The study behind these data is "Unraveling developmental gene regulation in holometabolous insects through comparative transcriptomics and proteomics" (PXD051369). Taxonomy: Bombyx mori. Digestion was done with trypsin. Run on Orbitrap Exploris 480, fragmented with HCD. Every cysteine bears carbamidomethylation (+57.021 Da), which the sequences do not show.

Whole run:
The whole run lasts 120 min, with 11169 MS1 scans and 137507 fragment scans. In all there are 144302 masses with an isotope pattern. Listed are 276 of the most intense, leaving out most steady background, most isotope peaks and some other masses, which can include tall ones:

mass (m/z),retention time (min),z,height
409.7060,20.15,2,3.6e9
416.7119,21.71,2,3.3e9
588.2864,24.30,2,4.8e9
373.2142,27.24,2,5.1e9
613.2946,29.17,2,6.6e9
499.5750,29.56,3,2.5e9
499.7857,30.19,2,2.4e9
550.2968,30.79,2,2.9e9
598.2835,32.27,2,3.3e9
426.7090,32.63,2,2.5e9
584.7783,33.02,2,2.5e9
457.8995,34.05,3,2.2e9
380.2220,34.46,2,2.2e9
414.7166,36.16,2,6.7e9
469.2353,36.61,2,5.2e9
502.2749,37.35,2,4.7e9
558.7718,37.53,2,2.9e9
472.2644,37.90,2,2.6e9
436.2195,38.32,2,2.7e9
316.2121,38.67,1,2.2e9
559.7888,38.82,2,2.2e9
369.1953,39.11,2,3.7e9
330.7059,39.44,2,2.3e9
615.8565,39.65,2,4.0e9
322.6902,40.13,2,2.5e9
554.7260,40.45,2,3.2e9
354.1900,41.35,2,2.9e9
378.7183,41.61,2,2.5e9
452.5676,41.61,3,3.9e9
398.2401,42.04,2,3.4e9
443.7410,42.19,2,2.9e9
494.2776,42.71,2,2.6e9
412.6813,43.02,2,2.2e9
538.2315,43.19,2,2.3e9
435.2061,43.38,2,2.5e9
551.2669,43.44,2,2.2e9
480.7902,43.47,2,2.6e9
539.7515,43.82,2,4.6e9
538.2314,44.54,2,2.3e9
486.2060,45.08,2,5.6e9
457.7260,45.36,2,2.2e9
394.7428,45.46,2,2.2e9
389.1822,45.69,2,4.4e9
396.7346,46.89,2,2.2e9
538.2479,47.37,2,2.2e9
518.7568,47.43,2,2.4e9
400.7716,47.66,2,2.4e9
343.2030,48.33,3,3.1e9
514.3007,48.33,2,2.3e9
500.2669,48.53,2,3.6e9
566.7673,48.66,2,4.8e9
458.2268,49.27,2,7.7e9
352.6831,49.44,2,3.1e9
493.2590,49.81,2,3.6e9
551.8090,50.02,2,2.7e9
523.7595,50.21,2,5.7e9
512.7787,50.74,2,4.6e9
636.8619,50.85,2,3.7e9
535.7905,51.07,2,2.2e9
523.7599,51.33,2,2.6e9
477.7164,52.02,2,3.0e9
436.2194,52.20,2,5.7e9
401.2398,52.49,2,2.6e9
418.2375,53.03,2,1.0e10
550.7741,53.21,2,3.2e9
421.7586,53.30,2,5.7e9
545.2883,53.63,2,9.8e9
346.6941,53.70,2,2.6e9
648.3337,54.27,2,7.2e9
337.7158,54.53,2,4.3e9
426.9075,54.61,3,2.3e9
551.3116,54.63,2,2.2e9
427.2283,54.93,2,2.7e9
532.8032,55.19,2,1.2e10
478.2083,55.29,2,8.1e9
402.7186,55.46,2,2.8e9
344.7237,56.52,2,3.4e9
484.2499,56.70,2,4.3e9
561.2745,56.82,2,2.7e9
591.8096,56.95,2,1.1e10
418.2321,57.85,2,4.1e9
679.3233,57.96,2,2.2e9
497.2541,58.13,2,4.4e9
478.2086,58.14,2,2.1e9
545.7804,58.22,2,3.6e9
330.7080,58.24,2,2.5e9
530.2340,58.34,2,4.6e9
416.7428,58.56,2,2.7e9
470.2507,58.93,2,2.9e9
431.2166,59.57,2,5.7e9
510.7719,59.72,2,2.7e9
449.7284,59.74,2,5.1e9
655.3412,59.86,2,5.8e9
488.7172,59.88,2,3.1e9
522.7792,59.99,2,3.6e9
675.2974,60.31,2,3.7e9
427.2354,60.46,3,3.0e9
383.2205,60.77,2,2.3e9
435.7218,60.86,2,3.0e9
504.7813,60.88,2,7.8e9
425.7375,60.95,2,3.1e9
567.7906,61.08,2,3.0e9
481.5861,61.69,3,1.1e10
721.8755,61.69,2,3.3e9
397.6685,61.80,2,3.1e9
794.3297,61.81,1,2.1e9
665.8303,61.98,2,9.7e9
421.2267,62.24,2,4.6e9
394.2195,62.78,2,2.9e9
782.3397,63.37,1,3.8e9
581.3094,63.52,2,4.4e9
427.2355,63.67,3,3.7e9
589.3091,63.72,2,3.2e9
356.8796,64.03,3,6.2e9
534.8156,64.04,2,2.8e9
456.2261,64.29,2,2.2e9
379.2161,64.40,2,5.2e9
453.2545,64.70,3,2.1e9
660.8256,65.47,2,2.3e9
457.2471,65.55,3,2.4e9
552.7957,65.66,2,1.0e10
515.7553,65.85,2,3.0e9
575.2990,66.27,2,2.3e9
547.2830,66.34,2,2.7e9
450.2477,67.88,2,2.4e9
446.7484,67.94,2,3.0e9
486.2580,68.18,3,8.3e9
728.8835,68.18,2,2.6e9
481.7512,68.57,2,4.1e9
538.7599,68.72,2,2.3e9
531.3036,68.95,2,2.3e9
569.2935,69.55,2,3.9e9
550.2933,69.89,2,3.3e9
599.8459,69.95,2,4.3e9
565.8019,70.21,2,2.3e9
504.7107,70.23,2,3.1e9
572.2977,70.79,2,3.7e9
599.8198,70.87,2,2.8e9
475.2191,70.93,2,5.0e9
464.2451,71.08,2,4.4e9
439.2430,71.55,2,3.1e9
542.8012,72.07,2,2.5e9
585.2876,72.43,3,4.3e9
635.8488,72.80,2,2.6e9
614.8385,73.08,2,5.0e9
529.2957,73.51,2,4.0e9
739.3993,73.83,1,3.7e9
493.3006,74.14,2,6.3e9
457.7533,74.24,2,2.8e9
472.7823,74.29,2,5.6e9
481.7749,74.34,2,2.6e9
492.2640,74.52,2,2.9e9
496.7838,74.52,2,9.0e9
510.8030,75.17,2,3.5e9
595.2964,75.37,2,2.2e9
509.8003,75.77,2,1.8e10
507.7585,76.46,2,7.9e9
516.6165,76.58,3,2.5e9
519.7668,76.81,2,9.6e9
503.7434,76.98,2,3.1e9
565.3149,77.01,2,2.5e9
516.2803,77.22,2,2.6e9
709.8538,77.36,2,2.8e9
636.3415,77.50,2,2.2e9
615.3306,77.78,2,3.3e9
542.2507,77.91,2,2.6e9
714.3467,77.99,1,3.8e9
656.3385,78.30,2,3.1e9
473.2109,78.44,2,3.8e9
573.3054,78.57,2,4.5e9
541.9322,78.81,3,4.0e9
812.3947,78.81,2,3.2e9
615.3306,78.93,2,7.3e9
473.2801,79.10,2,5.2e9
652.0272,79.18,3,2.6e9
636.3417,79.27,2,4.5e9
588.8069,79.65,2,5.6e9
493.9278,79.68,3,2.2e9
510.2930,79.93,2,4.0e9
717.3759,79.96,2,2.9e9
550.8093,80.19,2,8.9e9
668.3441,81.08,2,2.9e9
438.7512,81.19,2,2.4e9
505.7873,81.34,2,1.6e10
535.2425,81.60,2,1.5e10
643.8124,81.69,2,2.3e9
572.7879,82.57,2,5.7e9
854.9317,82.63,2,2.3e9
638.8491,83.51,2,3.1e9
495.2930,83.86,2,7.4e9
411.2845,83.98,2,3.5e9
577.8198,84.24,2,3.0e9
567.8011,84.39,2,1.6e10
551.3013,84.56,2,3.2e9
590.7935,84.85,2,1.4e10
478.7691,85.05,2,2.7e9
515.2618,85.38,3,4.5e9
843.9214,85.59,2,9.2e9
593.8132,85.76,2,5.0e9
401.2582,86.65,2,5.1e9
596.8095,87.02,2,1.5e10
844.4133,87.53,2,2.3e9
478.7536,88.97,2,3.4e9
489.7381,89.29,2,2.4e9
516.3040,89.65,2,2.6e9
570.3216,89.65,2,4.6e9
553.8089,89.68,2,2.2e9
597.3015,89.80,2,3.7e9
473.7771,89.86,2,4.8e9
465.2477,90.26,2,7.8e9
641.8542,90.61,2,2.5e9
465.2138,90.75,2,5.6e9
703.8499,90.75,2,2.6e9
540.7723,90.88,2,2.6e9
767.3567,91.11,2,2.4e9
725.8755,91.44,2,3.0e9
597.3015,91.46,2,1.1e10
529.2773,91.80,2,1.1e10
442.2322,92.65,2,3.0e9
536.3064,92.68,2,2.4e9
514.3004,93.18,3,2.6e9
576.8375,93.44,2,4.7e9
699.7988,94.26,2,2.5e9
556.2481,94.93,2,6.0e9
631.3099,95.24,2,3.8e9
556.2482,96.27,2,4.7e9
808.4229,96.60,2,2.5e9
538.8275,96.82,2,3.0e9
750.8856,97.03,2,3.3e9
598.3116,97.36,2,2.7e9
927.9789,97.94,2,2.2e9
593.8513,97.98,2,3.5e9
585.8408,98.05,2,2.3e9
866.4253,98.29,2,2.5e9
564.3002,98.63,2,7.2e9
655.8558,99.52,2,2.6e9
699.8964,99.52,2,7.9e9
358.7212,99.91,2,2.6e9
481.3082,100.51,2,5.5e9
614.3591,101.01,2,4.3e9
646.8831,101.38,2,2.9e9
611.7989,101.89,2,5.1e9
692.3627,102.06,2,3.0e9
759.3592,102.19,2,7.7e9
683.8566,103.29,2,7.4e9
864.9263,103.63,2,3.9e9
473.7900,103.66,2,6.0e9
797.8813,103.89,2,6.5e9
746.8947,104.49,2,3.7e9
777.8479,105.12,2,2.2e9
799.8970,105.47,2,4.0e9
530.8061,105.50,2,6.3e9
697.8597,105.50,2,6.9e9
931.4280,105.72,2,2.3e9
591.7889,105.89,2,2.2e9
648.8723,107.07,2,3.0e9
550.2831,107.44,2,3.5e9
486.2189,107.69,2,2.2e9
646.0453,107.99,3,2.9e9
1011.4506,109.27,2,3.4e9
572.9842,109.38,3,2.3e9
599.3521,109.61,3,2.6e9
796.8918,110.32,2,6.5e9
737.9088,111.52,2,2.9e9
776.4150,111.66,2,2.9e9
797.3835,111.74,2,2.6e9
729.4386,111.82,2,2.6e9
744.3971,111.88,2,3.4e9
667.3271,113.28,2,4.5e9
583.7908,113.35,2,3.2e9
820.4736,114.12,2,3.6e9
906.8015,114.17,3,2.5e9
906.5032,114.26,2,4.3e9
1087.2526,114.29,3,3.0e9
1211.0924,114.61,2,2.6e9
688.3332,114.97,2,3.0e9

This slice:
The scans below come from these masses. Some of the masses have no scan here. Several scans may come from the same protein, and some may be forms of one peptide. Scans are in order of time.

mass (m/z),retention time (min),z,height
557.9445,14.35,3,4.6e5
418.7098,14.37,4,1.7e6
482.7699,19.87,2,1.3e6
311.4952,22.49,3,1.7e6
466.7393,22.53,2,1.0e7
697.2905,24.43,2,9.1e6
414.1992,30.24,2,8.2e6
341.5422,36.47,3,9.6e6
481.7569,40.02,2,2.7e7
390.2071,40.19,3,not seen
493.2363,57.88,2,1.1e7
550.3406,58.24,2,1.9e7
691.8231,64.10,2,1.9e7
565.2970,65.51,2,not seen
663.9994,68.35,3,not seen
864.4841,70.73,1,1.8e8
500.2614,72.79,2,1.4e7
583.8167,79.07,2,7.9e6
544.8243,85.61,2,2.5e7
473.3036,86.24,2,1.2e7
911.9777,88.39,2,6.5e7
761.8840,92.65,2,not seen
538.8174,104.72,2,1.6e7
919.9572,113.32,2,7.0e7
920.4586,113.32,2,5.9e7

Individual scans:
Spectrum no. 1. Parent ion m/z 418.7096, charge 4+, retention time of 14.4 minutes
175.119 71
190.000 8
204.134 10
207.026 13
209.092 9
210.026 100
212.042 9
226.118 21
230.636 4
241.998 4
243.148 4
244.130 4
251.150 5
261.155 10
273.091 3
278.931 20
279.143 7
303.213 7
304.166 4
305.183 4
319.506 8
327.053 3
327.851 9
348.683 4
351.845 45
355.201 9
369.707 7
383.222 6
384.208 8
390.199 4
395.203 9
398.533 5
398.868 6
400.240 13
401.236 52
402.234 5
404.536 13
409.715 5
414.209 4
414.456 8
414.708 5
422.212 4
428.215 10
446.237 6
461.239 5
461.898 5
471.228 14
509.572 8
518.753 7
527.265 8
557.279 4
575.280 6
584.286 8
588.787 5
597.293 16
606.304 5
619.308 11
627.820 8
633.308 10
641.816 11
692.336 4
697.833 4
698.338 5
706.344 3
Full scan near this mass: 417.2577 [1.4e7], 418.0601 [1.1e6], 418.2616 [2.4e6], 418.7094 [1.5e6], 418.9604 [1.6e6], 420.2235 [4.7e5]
Possible sequences:
- RREDRPQN[+0.9840]GTAENK (40%)
From: Vasa intronic protein (101741313, H9JB09), if the peptide is right
Peak annotations: 243.15 (y(2)-H2O+), 244.13 (y(2)-NH3+), 261.16 (y(2)+), 279.14 (b(4)++), 348.68 (b(5)-NH3++), 351.85 (b(8)+++), 390.20 (y(3)+), 404.54 (b(10)+++), 414.21 (prec-H2O++++), 414.46 (prec-NH3++++), 414.71 (prec-NH3++++ M+1), 428.22 (b(11)+++), 461.24 (y(4)+), 471.23 (b(12)+++), 518.75 (b(8)-NH3++), 527.27 (b(8)++), 557.28 (b(4)+), 597.29 (b(10)-H2O++), 606.30 (b(10)++), 619.31 (y(6)+), 633.31 (b(11)-NH3++), 641.82 (b(11)++), 697.83 (b(12)-NH3++), 698.34 (b(12)-NH3++ M+1), 706.34 (b(12)++)

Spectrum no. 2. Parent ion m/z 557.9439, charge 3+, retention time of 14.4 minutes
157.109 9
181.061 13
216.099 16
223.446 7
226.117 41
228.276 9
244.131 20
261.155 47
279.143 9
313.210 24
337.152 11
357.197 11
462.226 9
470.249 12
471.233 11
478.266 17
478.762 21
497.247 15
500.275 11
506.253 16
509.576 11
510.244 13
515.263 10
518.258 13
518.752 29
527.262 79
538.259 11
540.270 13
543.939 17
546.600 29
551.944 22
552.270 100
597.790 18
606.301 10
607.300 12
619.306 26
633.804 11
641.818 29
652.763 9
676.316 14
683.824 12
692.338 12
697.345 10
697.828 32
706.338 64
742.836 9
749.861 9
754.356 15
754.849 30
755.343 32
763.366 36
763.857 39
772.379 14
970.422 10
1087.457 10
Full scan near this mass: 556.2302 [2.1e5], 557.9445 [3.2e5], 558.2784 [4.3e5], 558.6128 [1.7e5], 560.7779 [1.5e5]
Possible sequences:
- RREDRPQN[+0.9840]GTAENK (95%)
From: Vasa intronic protein (101741313, H9JB09)
Peak annotations: 157.11 (b(2)++), 226.12 (int. PQ), 244.13 (y(2)-NH3+), 261.16 (y(2)+), 279.14 (b(4)++), 313.21 (b(2)+), 357.20 (b(5)++), 497.25 (int. DRPQ), 518.26 (b(8)-H2O++), 518.75 (b(8)-NH3++), 527.26 (b(8)++), 551.94 (prec-H2O+++), 552.27 (prec-NH3+++), 597.79 (b(10)-NH3++), 606.30 (b(10)++), 619.31 (y(6)+), 641.82 (b(11)++), 697.35 (b(12)-H2O++), 697.83 (b(12)-NH3++), 706.34 (b(12)++), 749.86 (y(13)-NH3++), 754.36 (b(13)-H2O++), 754.85 (b(13)-NH3++), 763.37 (b(13)++)

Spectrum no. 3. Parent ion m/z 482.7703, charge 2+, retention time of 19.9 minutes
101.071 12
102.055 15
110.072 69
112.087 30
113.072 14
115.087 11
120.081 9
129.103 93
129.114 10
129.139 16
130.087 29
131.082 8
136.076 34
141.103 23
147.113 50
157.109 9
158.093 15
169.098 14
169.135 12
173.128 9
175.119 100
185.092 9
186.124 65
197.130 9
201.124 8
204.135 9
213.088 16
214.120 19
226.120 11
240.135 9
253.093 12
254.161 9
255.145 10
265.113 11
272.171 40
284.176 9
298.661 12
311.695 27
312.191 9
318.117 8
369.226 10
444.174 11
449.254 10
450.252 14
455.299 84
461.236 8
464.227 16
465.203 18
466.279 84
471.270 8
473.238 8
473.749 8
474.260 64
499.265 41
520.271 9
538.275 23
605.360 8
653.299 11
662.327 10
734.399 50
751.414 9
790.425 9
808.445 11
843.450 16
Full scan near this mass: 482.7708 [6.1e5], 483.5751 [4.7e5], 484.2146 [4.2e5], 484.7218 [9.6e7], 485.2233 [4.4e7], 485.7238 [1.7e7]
Possible sequences:
- NVERPPPR (99%)
From: Vasa intronic protein (101741313, H9JB09)
Peak annotations: 102.06 (E immonium), 112.09 (R-NH3 immonium), 129.11 (R immonium), 157.11 (y(1)-H2O+), 158.09 (y(1)-NH3+), 175.12 (y(1)+), 186.12 (a(2)+), 214.12 (b(2)+), 254.16 (y(2)-H2O+), 255.15 (y(2)-NH3+), 272.17 (y(2)+), 298.66 (b(5)++), 311.70 (y(5)++), 369.23 (y(3)+), 449.25 (y(4)-NH3+), 466.28 (y(4)+), 471.27 (a(4)+), 474.26 (prec-NH3++), 499.27 (b(4)+), 605.36 (y(5)-NH3+), 734.40 (y(6)-NH3+), 751.41 (y(6)+), 790.43 (b(7)+)

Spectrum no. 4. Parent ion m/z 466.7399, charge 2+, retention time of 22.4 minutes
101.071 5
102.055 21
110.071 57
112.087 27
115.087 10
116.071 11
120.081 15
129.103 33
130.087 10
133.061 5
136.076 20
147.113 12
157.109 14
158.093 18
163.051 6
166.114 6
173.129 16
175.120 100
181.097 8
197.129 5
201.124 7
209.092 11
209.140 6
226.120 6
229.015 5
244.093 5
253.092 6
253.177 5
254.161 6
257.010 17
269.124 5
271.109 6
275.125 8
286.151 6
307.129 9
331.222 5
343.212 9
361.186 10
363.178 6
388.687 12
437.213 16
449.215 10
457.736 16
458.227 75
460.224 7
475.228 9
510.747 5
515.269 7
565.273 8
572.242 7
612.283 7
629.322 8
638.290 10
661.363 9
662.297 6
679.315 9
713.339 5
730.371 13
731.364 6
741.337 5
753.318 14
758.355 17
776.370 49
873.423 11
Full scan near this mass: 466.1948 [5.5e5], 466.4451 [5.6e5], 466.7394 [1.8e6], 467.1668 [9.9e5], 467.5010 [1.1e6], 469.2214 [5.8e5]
Possible sequences:
- RPNFNER (99%)
From: Vasa intronic protein (101741313, H9JB09)
Peak annotations: 102.06 (E immonium), 112.09 (R-NH3 immonium), 120.08 (F immonium), 157.11 (y(1)-H2O+), 158.09 (y(1)-NH3+), 175.12 (y(1)+), 244.09 (int. NE), 254.16 (b(2)+), 286.15 (y(2)-H2O+), 388.69 (y(6)++), 457.74 (prec-H2O++), 458.23 (prec-NH3++), 515.27 (b(4)+), 565.27 (y(4)+), 612.28 (b(5)-NH3+), 629.32 (b(5)+), 662.30 (y(5)-NH3+), 679.32 (y(5)+), 741.34 (b(6)-NH3+), 758.36 (b(6)+), 776.37 (y(6)+)

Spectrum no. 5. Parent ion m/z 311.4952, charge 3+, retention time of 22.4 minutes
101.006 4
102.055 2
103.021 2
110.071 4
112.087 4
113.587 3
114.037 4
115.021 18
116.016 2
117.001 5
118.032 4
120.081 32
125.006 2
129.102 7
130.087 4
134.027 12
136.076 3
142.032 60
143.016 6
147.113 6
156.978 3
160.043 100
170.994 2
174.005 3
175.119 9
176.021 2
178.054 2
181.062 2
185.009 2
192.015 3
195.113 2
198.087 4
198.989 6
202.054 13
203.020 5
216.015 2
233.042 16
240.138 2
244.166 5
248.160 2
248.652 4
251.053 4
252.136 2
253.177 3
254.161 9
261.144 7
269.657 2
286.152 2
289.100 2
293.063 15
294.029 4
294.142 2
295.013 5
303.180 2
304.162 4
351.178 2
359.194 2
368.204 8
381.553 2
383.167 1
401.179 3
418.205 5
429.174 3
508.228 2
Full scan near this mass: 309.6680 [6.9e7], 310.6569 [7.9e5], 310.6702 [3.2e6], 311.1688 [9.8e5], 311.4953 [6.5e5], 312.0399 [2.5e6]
Possible sequences:
- RPNFNER (95%)
From: Vasa intronic protein (101741313, H9JB09)
Peak annotations: 102.06 (E immonium), 112.09 (R-NH3 immonium), 120.08 (F immonium), 175.12 (y(1)+), 254.16 (b(2)+), 286.15 (y(2)-H2O+), 304.16 (y(2)+), 351.18 (b(3)-NH3+), 368.20 (b(3)+), 401.18 (y(3)-NH3+), 418.21 (y(3)+)

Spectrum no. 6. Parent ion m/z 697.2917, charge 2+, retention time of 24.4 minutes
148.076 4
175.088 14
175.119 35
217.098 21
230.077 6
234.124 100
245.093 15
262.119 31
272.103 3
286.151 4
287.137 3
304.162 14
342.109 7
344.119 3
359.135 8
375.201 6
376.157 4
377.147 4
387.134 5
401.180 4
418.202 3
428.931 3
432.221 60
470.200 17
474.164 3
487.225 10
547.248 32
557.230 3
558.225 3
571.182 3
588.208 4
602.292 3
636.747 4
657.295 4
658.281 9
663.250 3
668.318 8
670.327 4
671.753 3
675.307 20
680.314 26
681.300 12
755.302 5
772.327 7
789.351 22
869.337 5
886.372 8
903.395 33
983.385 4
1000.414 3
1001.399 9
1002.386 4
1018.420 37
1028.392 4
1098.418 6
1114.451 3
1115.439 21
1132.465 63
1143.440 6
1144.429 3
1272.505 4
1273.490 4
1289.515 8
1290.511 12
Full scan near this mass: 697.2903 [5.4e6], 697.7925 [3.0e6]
Possible sequences:
- NFNDNNQDGAER (99%)
From: Vasa intronic protein (101741313, H9JB09)
Peak annotations: 175.12 (y(1)+), 230.08 (int. ND), 234.12 (a(2)+), 245.09 (b(2)-NH3+), 262.12 (b(2)+), 286.15 (y(2)-H2O+), 287.14 (y(2)-NH3+), 304.16 (y(2)+), 344.12 (int. NDN), 359.14 (b(3)-NH3+), 375.20 (y(3)+), 377.15 (int. FND), 432.22 (y(4)+), 474.16 (b(4)-NH3+), 547.25 (y(5)+), 558.23 (y(10)-NH3++), 588.21 (b(5)-NH3+), 657.30 (y(6)-H2O+), 658.28 (y(6)-NH3+), 675.31 (y(6)+), 772.33 (y(7)-NH3+), 789.35 (y(7)+), 886.37 (y(8)-NH3+), 903.40 (y(8)+), 1000.41 (y(9)-H2O+), 1001.40 (y(9)-NH3+), 1018.42 (y(9)+), 1114.45 (y(10)-H2O+), 1115.44 (y(10)-NH3+), 1132.47 (y(10)+)

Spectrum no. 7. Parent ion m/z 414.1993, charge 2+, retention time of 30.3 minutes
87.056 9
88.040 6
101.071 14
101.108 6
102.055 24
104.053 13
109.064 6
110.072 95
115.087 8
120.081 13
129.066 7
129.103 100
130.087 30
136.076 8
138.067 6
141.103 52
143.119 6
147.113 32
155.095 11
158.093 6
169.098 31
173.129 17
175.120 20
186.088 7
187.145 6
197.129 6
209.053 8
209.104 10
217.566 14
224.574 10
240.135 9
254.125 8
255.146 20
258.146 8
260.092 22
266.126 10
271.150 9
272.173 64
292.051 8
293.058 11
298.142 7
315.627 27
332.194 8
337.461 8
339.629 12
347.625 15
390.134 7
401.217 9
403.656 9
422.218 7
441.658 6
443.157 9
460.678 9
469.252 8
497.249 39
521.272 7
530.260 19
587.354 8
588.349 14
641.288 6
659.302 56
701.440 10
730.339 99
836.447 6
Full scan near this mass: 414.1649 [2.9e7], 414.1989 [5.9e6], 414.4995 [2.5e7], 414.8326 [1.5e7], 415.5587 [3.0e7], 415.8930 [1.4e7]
Possible sequences:
- PAEEEPR (99%)
From: Vasa intronic protein (101741313, H9JB09)
Peak annotations: 102.06 (E immonium), 141.10 (a(2)+), 158.09 (y(1)-NH3+), 169.10 (b(2)+), 175.12 (y(1)+), 255.15 (y(2)-NH3+), 272.17 (y(2)+), 298.14 (b(3)+), 401.22 (y(3)+), 530.26 (y(4)+), 641.29 (y(5)-H2O+), 659.30 (y(5)+), 730.34 (y(6)+)

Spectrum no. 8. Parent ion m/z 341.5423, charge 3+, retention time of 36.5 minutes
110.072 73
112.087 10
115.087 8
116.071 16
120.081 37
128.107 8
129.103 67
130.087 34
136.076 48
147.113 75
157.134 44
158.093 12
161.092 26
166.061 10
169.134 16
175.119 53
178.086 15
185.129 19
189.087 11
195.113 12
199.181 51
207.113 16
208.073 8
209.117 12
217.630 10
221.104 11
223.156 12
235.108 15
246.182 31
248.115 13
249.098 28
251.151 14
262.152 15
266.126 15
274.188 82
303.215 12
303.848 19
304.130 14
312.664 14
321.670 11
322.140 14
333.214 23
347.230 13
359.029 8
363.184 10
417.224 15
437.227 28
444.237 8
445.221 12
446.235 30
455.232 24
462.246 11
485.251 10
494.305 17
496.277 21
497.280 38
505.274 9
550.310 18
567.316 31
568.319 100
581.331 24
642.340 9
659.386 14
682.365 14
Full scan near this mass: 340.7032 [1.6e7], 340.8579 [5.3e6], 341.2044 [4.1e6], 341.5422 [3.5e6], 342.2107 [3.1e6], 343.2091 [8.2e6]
Possible sequences:
- LHLNELKR (90%)
From: Uncharacterized protein (A0A8R2HL52)
Peak annotations: 110.07 (H immonium), 112.09 (R-NH3 immonium), 158.09 (y(1)-NH3+), 175.12 (y(1)+), 223.16 (a(2)+), 251.15 (b(2)+), 303.22 (y(2)+), 303.85 (y(7)+++), 659.39 (y(5)+)

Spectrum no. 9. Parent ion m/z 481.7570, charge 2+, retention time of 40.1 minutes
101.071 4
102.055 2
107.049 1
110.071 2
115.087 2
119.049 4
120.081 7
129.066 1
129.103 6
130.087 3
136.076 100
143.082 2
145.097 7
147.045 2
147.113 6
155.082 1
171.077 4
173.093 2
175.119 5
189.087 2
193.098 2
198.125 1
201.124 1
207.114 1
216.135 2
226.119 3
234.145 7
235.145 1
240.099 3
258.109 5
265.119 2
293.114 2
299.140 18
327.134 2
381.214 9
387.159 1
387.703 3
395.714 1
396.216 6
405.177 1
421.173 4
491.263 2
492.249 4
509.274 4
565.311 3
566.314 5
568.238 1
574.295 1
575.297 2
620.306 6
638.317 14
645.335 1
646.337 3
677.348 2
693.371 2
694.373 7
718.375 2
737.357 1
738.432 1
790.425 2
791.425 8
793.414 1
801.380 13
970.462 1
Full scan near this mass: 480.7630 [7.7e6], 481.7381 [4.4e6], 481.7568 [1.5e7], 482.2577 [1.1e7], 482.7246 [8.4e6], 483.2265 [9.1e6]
Possible sequences:
- TAPQYNLR (95%)
From: Vasa intronic protein (101741313, H9JB09)
Peak annotations: 101.07 (Q immonium), 136.08 (Y immonium), 145.10 (a(2)+), 155.08 (b(2)-H2O+), 173.09 (b(2)+), 175.12 (y(1)+), 395.71 (y(6)++), 565.31 (y(4)+), 693.37 (y(5)+), 790.43 (y(6)+)
Probable second peptide in the scan: YYEQFSK (2+), giving 147.11 (y(1)+), 234.15 (y(2)+), 327.13 (b(2)+), 381.21 (y(3)+), 509.27 (y(4)+), 638.32 (y(5)+), 801.38 (y(6)+)

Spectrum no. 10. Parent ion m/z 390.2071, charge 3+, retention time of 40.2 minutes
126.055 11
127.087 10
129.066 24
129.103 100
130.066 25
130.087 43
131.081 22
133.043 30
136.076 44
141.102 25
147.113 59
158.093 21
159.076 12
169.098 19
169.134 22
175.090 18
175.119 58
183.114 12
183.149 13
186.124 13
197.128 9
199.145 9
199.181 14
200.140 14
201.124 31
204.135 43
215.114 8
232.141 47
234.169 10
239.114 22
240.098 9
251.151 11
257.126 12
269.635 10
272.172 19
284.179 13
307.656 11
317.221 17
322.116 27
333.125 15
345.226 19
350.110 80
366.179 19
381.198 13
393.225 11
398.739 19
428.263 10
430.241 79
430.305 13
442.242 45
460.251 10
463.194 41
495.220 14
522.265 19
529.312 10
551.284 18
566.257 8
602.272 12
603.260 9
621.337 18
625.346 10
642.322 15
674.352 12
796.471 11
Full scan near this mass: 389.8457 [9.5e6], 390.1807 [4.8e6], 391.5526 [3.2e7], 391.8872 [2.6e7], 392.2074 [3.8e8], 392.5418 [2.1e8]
Possible sequences: unidentified

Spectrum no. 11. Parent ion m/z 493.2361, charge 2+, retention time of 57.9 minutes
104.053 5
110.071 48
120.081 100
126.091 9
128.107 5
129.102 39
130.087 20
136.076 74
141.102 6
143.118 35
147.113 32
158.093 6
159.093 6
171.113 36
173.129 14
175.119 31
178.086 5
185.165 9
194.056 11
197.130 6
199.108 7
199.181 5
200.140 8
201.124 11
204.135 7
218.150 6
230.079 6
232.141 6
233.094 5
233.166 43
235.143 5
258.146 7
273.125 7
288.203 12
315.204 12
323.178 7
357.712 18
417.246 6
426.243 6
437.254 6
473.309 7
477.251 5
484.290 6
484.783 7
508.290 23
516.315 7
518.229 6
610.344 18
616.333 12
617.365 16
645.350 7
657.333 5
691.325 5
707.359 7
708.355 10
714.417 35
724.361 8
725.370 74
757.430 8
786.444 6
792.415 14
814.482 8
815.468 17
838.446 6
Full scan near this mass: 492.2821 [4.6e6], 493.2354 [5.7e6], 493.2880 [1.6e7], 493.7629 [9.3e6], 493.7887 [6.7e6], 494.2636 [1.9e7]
Possible sequences:
- YNMVCLGK with an M+1 precursor (65%)
From: Uncharacterized protein (A0A8R2HL52), if the peptide is right
Peak annotations: 104.05 (M immonium), 129.10 (y(1)-H2O+), 130.09 (y(1)-NH3+), 136.08 (Y immonium), 147.11 (y(1)+), 204.14 (y(2)+), 477.25 (y(4)+), 707.36 (y(6)+)

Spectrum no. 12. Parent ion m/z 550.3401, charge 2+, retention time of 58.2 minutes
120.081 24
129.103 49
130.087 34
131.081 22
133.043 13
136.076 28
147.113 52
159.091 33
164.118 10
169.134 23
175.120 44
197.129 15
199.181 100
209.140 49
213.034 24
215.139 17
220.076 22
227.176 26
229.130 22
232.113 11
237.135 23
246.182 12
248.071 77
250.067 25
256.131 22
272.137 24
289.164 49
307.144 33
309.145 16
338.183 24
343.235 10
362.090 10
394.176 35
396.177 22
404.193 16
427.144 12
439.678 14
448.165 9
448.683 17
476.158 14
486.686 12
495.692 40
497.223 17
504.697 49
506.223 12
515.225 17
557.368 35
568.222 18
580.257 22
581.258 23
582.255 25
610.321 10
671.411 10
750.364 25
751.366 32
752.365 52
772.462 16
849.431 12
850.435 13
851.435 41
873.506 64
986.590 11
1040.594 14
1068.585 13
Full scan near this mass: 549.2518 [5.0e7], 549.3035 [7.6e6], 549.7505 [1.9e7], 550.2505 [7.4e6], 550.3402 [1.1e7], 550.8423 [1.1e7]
Possible sequences:
- IITTNPTIVK (99%)
From: Uncharacterized protein (A0A8R2HL52)
Peak annotations: 129.10 (y(1)-H2O+), 130.09 (y(1)-NH3+), 147.11 (y(1)+), 199.18 (a(2)+), 227.18 (b(2)+), 246.18 (y(2)+), 557.37 (y(5)+), 671.41 (y(6)+), 772.46 (y(7)+), 873.51 (y(8)+), 986.59 (y(9)+)
Probable second peptide in the scan: SCVGIWSCK (2+), giving 248.07 (b(2)+), 307.14 (y(2)+), 394.18 (y(3)+), 580.26 (y(4)+), 750.36 (y(6)+), 849.43 (y(7)+)

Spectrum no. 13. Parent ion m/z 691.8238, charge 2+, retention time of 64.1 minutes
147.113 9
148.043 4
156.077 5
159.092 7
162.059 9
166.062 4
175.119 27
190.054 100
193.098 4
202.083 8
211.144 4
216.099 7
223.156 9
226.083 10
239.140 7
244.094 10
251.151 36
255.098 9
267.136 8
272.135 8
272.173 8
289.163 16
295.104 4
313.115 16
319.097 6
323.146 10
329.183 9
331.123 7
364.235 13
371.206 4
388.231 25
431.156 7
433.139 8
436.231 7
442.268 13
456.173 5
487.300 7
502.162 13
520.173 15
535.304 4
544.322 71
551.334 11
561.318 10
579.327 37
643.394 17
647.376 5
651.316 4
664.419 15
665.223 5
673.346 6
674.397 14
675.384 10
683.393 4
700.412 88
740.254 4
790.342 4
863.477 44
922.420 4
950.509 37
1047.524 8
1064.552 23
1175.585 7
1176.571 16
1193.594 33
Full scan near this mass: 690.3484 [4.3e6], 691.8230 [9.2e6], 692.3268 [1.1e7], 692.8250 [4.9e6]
Possible sequences:
- [+42.0106]-M[+15.9949]ENSYGVGVVNR (99%)
From: Vasa intronic protein (101741313, H9JB09)
Peak annotations: 162.06 (a(1)+), 175.12 (y(1)+), 190.05 (b(1)+), 202.08 (int. NS), 216.10 (int. EN-CO), 226.08 (int. EN-H2O), 244.09 (int. EN), 255.10 (b(2)-CH4SO+), 272.14 (y(2)-NH3+), 289.16 (y(2)+), 313.12 (int. ENS-H2O), 319.10 (b(2)+), 331.12 (int. ENS), 371.21 (y(3)-NH3+), 388.23 (y(3)+), 433.14 (b(3)+), 456.17 (b(4)-CH4SO+), 487.30 (y(4)+), 502.16 (b(4)-H2O+), 520.17 (b(4)+), 544.32 (y(5)+), 643.39 (y(6)+), 665.22 (b(5)-H2O+), 700.41 (y(7)+), 740.25 (b(6)+), 863.48 (y(8)+), 950.51 (y(9)+), 1047.52 (y(10)-NH3+), 1064.55 (y(10)+), 1175.59 (y(11)-H2O+), 1176.57 (y(11)-NH3+), 1193.59 (y(11)+)

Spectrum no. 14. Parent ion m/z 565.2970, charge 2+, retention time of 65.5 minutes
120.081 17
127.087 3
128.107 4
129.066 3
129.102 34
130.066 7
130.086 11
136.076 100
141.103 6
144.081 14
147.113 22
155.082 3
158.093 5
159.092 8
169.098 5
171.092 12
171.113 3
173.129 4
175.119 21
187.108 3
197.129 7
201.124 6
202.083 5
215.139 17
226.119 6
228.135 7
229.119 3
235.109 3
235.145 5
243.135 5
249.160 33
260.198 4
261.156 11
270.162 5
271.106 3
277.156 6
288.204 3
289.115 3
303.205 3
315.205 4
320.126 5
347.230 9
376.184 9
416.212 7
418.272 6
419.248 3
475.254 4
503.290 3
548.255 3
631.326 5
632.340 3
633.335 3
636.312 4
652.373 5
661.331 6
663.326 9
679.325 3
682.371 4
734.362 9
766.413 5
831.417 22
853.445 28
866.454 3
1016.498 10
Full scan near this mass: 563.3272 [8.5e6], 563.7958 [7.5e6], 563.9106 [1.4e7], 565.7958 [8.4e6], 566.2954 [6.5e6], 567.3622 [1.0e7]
Possible sequences:
- LYSNSFASLK (98%)
From: Uncharacterized protein (A0A8R2HL52)
Peak annotations: 120.08 (F immonium), 129.10 (y(1)-H2O+), 130.09 (y(1)-NH3+), 136.08 (Y immonium), 147.11 (y(1)+), 173.13 (int. SL-CO), 201.12 (int. SL), 202.08 (int. SN), 235.11 (int. SF), 249.16 (a(2)+), 260.20 (y(2)+), 271.11 (int. SNS-H2O), 277.16 (b(2)+), 289.12 (int. SNS), 347.23 (y(3)+), 418.27 (y(4)+), 652.37 (y(6)+), 766.41 (y(7)+), 853.45 (y(8)+)

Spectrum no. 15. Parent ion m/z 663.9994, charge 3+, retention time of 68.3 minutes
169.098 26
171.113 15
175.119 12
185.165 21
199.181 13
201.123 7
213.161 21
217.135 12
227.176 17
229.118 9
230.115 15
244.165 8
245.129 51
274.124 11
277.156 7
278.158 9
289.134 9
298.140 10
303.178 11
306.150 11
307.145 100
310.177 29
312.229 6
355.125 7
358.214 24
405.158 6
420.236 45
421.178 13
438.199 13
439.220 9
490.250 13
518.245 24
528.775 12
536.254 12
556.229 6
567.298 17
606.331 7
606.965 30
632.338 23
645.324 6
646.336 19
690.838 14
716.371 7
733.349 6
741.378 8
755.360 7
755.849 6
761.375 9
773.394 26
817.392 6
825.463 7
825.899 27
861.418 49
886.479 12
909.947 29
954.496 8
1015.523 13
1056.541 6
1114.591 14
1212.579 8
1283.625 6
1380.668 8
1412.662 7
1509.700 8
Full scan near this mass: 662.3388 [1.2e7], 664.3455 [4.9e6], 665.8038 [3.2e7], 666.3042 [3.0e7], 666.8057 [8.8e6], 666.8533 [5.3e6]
Possible sequences:
- AVPAEEEPRELTLDEYK with an M+1 precursor (99%)
From: Vasa intronic protein (101741313, H9JB09)
Peak annotations: 171.11 (b(2)+), 298.14 (int. PAE), 310.18 (y(2)+), 439.22 (y(3)+), 490.25 (b(9)++), 556.23 (int. PAEEE), 606.97 (y(15)+++), 632.34 (y(10)++), 761.38 (y(12)++), 817.39 (y(13)-NH3++), 825.90 (y(13)++), 861.42 (y(14)++), 909.95 (y(15)++)

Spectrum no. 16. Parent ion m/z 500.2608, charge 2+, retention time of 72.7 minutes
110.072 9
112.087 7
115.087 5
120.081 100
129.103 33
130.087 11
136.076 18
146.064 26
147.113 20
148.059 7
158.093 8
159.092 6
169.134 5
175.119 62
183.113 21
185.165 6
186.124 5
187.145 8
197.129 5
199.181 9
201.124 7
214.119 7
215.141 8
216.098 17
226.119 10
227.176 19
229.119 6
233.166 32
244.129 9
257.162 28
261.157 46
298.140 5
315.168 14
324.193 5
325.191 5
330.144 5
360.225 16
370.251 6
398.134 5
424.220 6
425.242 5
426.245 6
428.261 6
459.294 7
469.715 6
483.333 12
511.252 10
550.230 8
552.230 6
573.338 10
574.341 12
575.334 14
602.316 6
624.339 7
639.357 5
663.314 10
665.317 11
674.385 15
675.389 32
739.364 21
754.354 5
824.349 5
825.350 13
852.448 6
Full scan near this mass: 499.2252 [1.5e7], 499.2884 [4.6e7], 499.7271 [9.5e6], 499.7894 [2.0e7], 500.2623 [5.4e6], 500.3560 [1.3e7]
Possible sequences:
- FLDLSYNK (99%)
From: Uncharacterized protein (A0A8R2HL52)
Peak annotations: 120.08 (F immonium), 129.10 (y(1)-H2O+), 130.09 (y(1)-NH3+), 136.08 (Y immonium), 147.11 (y(1)+), 233.17 (a(2)+), 244.13 (y(2)-NH3+), 261.16 (b(2)+), 424.22 (y(3)+), 511.25 (y(4)+), 624.34 (y(5)+), 739.36 (b(6)+), 852.45 (y(7)+)

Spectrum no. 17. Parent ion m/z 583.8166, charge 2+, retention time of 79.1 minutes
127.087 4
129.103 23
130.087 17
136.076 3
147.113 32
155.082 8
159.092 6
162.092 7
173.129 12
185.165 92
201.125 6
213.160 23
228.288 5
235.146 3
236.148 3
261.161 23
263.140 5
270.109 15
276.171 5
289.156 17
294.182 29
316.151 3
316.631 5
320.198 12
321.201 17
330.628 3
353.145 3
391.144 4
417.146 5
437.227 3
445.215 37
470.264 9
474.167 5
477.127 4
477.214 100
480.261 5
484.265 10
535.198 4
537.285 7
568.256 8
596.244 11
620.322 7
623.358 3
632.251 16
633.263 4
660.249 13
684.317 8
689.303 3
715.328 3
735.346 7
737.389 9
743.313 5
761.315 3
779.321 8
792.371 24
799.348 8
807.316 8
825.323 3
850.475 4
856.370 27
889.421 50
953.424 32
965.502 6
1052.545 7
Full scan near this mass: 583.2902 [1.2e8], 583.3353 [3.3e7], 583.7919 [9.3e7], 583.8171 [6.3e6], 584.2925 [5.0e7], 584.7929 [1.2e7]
Possible sequences:
- ISDINTSLFR with an M+1 precursor (65%)
From: Uncharacterized protein (A0A8R2HL52), if the peptide is right
Peak annotations: 173.13 (a(2)+), 201.13 (b(2)+), 316.15 (b(3)+), 623.36 (y(5)+), 737.39 (y(6)+), 850.48 (y(7)+), 965.50 (y(8)+), 1052.55 (y(9)+)

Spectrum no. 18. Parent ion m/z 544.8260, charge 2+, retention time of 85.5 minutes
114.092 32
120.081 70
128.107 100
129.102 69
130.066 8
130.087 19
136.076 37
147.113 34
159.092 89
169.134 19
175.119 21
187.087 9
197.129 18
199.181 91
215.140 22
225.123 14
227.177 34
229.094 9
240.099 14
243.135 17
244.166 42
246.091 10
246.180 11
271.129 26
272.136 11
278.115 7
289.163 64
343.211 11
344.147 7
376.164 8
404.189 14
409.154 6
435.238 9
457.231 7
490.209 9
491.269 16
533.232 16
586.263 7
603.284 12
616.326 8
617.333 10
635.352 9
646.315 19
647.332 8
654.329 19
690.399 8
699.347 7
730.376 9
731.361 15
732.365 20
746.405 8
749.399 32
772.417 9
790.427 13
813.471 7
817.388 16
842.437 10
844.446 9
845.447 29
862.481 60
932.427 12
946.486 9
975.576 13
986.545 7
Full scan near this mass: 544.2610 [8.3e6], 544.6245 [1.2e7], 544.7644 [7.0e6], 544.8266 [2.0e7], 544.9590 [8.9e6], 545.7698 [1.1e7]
Possible sequences:
- LLLNNNFIK (99%)
From: Uncharacterized protein (A0A8R2HL52)
Peak annotations: 120.08 (F immonium), 129.10 (y(1)-H2O+), 130.09 (y(1)-NH3+), 147.11 (y(1)+), 199.18 (a(2)+), 227.18 (b(2)+), 376.16 (int. NNF), 490.21 (int. NNNF), 635.35 (y(5)+), 732.37 (y(6)-NH3+), 749.40 (y(6)+), 845.45 (y(7)-NH3+), 862.48 (y(7)+), 975.58 (y(8)+)

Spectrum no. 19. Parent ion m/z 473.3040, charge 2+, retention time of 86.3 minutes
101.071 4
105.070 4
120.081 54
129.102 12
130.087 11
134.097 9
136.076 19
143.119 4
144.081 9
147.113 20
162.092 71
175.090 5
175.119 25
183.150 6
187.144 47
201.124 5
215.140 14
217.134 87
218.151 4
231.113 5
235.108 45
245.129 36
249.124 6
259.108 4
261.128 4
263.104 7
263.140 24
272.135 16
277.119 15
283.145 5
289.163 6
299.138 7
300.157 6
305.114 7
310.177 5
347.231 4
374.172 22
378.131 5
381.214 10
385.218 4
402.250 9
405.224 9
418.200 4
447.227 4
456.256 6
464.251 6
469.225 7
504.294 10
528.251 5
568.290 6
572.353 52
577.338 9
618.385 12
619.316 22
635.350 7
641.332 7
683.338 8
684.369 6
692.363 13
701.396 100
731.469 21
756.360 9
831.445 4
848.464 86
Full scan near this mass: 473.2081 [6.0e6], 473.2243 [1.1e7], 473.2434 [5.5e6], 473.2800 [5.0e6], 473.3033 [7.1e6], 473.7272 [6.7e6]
Possible sequences:
- TLLGLTSLK (70%)
From: Uncharacterized protein (A0A8R2HL52), if the peptide is right
Peak annotations: 129.10 (y(1)-H2O+), 130.09 (y(1)-NH3+), 147.11 (y(1)+), 187.14 (a(2)+), 215.14 (b(2)+), 347.23 (y(3)+), 618.39 (y(6)+), 731.47 (y(7)+)

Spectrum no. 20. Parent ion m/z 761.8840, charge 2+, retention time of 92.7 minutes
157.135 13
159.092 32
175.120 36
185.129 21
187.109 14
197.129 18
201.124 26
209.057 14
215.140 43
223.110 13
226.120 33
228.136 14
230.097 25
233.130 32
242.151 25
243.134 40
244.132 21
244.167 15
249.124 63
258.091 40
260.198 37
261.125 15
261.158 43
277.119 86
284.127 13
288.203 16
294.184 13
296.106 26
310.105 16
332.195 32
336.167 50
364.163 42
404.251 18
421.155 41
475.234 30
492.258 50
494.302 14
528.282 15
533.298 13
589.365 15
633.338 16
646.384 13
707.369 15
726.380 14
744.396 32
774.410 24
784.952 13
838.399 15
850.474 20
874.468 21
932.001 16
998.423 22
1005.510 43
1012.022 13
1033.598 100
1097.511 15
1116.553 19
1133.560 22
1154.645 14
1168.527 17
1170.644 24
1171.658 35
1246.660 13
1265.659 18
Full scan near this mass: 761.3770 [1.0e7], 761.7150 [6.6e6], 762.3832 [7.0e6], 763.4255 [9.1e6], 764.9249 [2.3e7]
Possible sequences:
- FEIQMNNLEGSLK (99%)
From: Uncharacterized protein (A0A8R2HL52)
Peak annotations: 249.12 (a(2)+), 260.20 (y(2)+), 277.12 (b(2)+), 404.25 (y(4)+), 533.30 (y(5)+), 646.38 (y(6)+), 874.47 (y(8)+), 1005.51 (y(9)+), 1116.55 (y(10)-NH3+), 1133.56 (y(10)+), 1246.66 (y(11)+)

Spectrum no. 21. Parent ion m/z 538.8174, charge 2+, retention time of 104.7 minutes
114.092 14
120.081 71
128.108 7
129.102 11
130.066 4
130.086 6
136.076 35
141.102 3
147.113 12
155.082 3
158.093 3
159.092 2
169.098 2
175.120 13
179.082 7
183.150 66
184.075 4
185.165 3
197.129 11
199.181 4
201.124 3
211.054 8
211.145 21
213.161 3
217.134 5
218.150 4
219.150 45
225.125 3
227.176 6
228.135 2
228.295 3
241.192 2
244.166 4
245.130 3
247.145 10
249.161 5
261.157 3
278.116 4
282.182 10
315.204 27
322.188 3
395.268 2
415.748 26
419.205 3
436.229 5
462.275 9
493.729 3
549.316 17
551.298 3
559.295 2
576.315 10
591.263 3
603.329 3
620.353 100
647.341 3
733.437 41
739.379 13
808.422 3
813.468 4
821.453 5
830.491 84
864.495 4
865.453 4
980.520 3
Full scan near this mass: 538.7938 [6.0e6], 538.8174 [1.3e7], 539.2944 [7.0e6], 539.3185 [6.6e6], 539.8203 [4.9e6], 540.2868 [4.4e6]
Possible sequences:
- VFPIALNFR (99%)
From: Uncharacterized protein (A0A8R2HL52)
Peak annotations: 120.08 (F immonium), 158.09 (y(1)-NH3+), 175.12 (y(1)+), 183.15 (int. PI-CO), 211.15 (int. PI), 217.13 (int. FP-CO), 219.15 (a(2)+), 228.14 (int. LN), 245.13 (int. FP), 247.15 (b(2)+), 282.18 (int. PIA), 322.19 (y(2)+), 395.27 (int. PIAL), 415.75 (y(7)++), 419.21 (y(3)-NH3+), 436.23 (y(3)+), 549.32 (y(4)+), 603.33 (y(5)-NH3+), 620.35 (y(5)+), 733.44 (y(6)+), 813.47 (y(7)-NH3+), 830.49 (y(7)+)

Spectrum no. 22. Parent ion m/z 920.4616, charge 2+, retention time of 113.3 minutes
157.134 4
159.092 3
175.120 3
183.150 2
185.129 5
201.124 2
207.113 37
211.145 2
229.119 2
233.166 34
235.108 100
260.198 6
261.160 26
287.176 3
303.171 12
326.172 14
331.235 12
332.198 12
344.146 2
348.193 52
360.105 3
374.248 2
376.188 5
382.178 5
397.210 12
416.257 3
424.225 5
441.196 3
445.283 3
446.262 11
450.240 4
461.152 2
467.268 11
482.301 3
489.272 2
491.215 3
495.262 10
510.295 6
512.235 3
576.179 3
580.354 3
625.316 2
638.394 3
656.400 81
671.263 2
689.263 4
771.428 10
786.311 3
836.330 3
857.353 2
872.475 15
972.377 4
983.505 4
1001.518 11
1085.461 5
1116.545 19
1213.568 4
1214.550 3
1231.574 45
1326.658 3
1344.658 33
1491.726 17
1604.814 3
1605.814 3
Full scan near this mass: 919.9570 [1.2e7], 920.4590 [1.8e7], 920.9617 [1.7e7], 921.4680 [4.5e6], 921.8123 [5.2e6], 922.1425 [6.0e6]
Possible sequences:
- YALFLDDETDPLDALK with an M+1 precursor (99%)
From: Vasa intronic protein (101741313, H9JB09)
Peak annotations: 157.13 (int. AL-CO), 183.15 (int. PL-CO), 185.13 (int. AL), 201.12 (int. LD-CO), 207.11 (a(2)+), 211.15 (int. PL), 229.12 (int. LD), 233.17 (int. LF-CO), 235.11 (b(2)+), 260.20 (y(2)+), 261.16 (int. LF), 326.17 (int. DPL), 331.24 (y(3)+), 332.20 (int. ALF), 344.15 (int. LDD), 348.19 (b(3)+), 360.11 (int. DDE), 374.25 (int. LFL), 376.19 (int. FLD), 397.21 (int. PLDA), 445.28 (int. ALFL), 446.26 (y(4)+), 461.15 (int. DDET), 467.27 (a(4)+), 489.27 (int. LFLD), 491.22 (int. FLDD), 495.26 (b(4)+), 510.30 (int. PLDAL), 638.39 (y(6)-H2O+), 656.40 (y(6)+), 771.43 (y(7)+), 872.48 (y(8)+), 983.51 (y(9)-H2O+), 1001.52 (y(9)+), 1116.55 (y(10)+), 1213.57 (y(11)-H2O+), 1214.55 (y(11)-NH3+), 1231.57 (y(11)+), 1326.66 (y(12)-H2O+), 1344.66 (y(12)+), 1491.73 (y(13)+), 1604.81 (y(14)+), 1605.81 (y(14)+ M+1)

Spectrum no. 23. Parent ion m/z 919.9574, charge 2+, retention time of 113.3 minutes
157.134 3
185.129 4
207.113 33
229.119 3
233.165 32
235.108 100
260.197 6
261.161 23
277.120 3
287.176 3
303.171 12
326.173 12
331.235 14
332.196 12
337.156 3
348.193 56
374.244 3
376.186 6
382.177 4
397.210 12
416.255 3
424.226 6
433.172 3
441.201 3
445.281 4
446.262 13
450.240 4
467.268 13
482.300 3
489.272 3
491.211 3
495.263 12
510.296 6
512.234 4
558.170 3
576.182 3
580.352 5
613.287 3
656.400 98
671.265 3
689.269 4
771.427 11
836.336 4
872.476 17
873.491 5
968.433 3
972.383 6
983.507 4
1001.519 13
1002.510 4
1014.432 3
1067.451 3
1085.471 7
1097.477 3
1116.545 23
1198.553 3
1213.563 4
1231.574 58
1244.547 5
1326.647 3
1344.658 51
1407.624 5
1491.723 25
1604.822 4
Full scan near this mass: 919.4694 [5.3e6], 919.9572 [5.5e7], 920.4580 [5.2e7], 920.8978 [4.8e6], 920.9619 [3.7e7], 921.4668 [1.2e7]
Possible sequences:
- YALFLDDETDPLDALK (99%)
From: Vasa intronic protein (101741313, H9JB09)
Peak annotations: 157.13 (int. AL-CO), 185.13 (int. AL), 207.11 (a(2)+), 229.12 (int. LD), 233.17 (int. LF-CO), 235.11 (b(2)+), 260.20 (y(2)+), 261.16 (int. LF), 326.17 (int. DPL), 331.24 (y(3)+), 332.20 (int. ALF), 348.19 (b(3)+), 374.24 (int. LFL), 376.19 (int. FLD), 397.21 (int. PLDA), 441.20 (int. DPLD), 445.28 (int. ALFL), 446.26 (y(4)+), 467.27 (a(4)+), 489.27 (int. LFLD), 495.26 (b(4)+), 510.30 (int. PLDAL), 656.40 (y(6)+), 771.43 (y(7)+), 872.48 (y(8)+), 983.51 (y(9)-H2O+), 1001.52 (y(9)+), 1116.55 (y(10)+), 1213.56 (y(11)-H2O+), 1231.57 (y(11)+), 1326.65 (y(12)-H2O+), 1344.66 (y(12)+), 1491.72 (y(13)+), 1604.82 (y(14)+)

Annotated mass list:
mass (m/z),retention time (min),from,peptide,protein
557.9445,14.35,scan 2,RREDRPQN[+0.9840]GTAENK,Vasa intronic protein (H9JB09)
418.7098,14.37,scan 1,RREDRPQN[+0.9840]GTAENK (only a guess),"Vasa intronic protein (H9JB09), if the peptide is right"
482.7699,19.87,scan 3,NVERPPPR,Vasa intronic protein (H9JB09)
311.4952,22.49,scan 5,RPNFNER,Vasa intronic protein (H9JB09)
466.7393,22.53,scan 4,RPNFNER,Vasa intronic protein (H9JB09)
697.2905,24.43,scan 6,NFNDNNQDGAER,Vasa intronic protein (H9JB09)
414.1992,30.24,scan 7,PAEEEPR,Vasa intronic protein (H9JB09)
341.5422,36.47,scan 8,LHLNELKR,Uncharacterized protein (A0A8R2HL52)
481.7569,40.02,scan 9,TAPQYNLR,Vasa intronic protein (H9JB09)
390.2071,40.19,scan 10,not assigned,-
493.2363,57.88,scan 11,YNMVCLGK with an M+1 precursor (uncertain),"Uncharacterized protein (A0A8R2HL52), if the peptide is right"
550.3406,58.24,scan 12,IITTNPTIVK,Uncharacterized protein (A0A8R2HL52)
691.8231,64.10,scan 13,[+42.0106]-M[+15.9949]ENSYGVGVVNR,Vasa intronic protein (H9JB09)
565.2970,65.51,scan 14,LYSNSFASLK,Uncharacterized protein (A0A8R2HL52)
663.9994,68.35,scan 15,AVPAEEEPRELTLDEYK with an M+1 precursor,Vasa intronic protein (H9JB09)
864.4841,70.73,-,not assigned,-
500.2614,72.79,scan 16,FLDLSYNK,Uncharacterized protein (A0A8R2HL52)
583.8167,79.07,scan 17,ISDINTSLFR with an M+1 precursor (uncertain),"Uncharacterized protein (A0A8R2HL52), if the peptide is right"
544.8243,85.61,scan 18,LLLNNNFIK,Uncharacterized protein (A0A8R2HL52)
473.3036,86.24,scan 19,TLLGLTSLK (uncertain),"Uncharacterized protein (A0A8R2HL52), if the peptide is right"
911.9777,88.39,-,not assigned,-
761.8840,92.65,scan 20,FEIQMNNLEGSLK,Uncharacterized protein (A0A8R2HL52)
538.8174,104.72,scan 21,VFPIALNFR,Uncharacterized protein (A0A8R2HL52)
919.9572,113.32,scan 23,YALFLDDETDPLDALK,Vasa intronic protein (H9JB09)
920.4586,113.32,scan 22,YALFLDDETDPLDALK with an M+1 precursor,Vasa intronic protein (H9JB09)

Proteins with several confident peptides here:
- Scans 2, 3, 4, 5, 6, 7, 9, 13, 15, 22 and 23: 9 peptides of Vasa intronic protein (101741313, H9JB09). These scans cover residues 1-28, 96-117, 132-138, 140-151, 244-260 and 268-275 of its 389 residues. Scan 1 may belong here too.
- Scans 8, 12, 14, 16, 18, 20 and 21: 7 peptides of Uncharacterized protein (A0A8R2HL52). These scans cover residues 86-94, 360-372, 490-499, 600-608, 707-714, 741-748 and 987-996 of its 1117 residues. Scans 11, 17 and 19 may belong here too.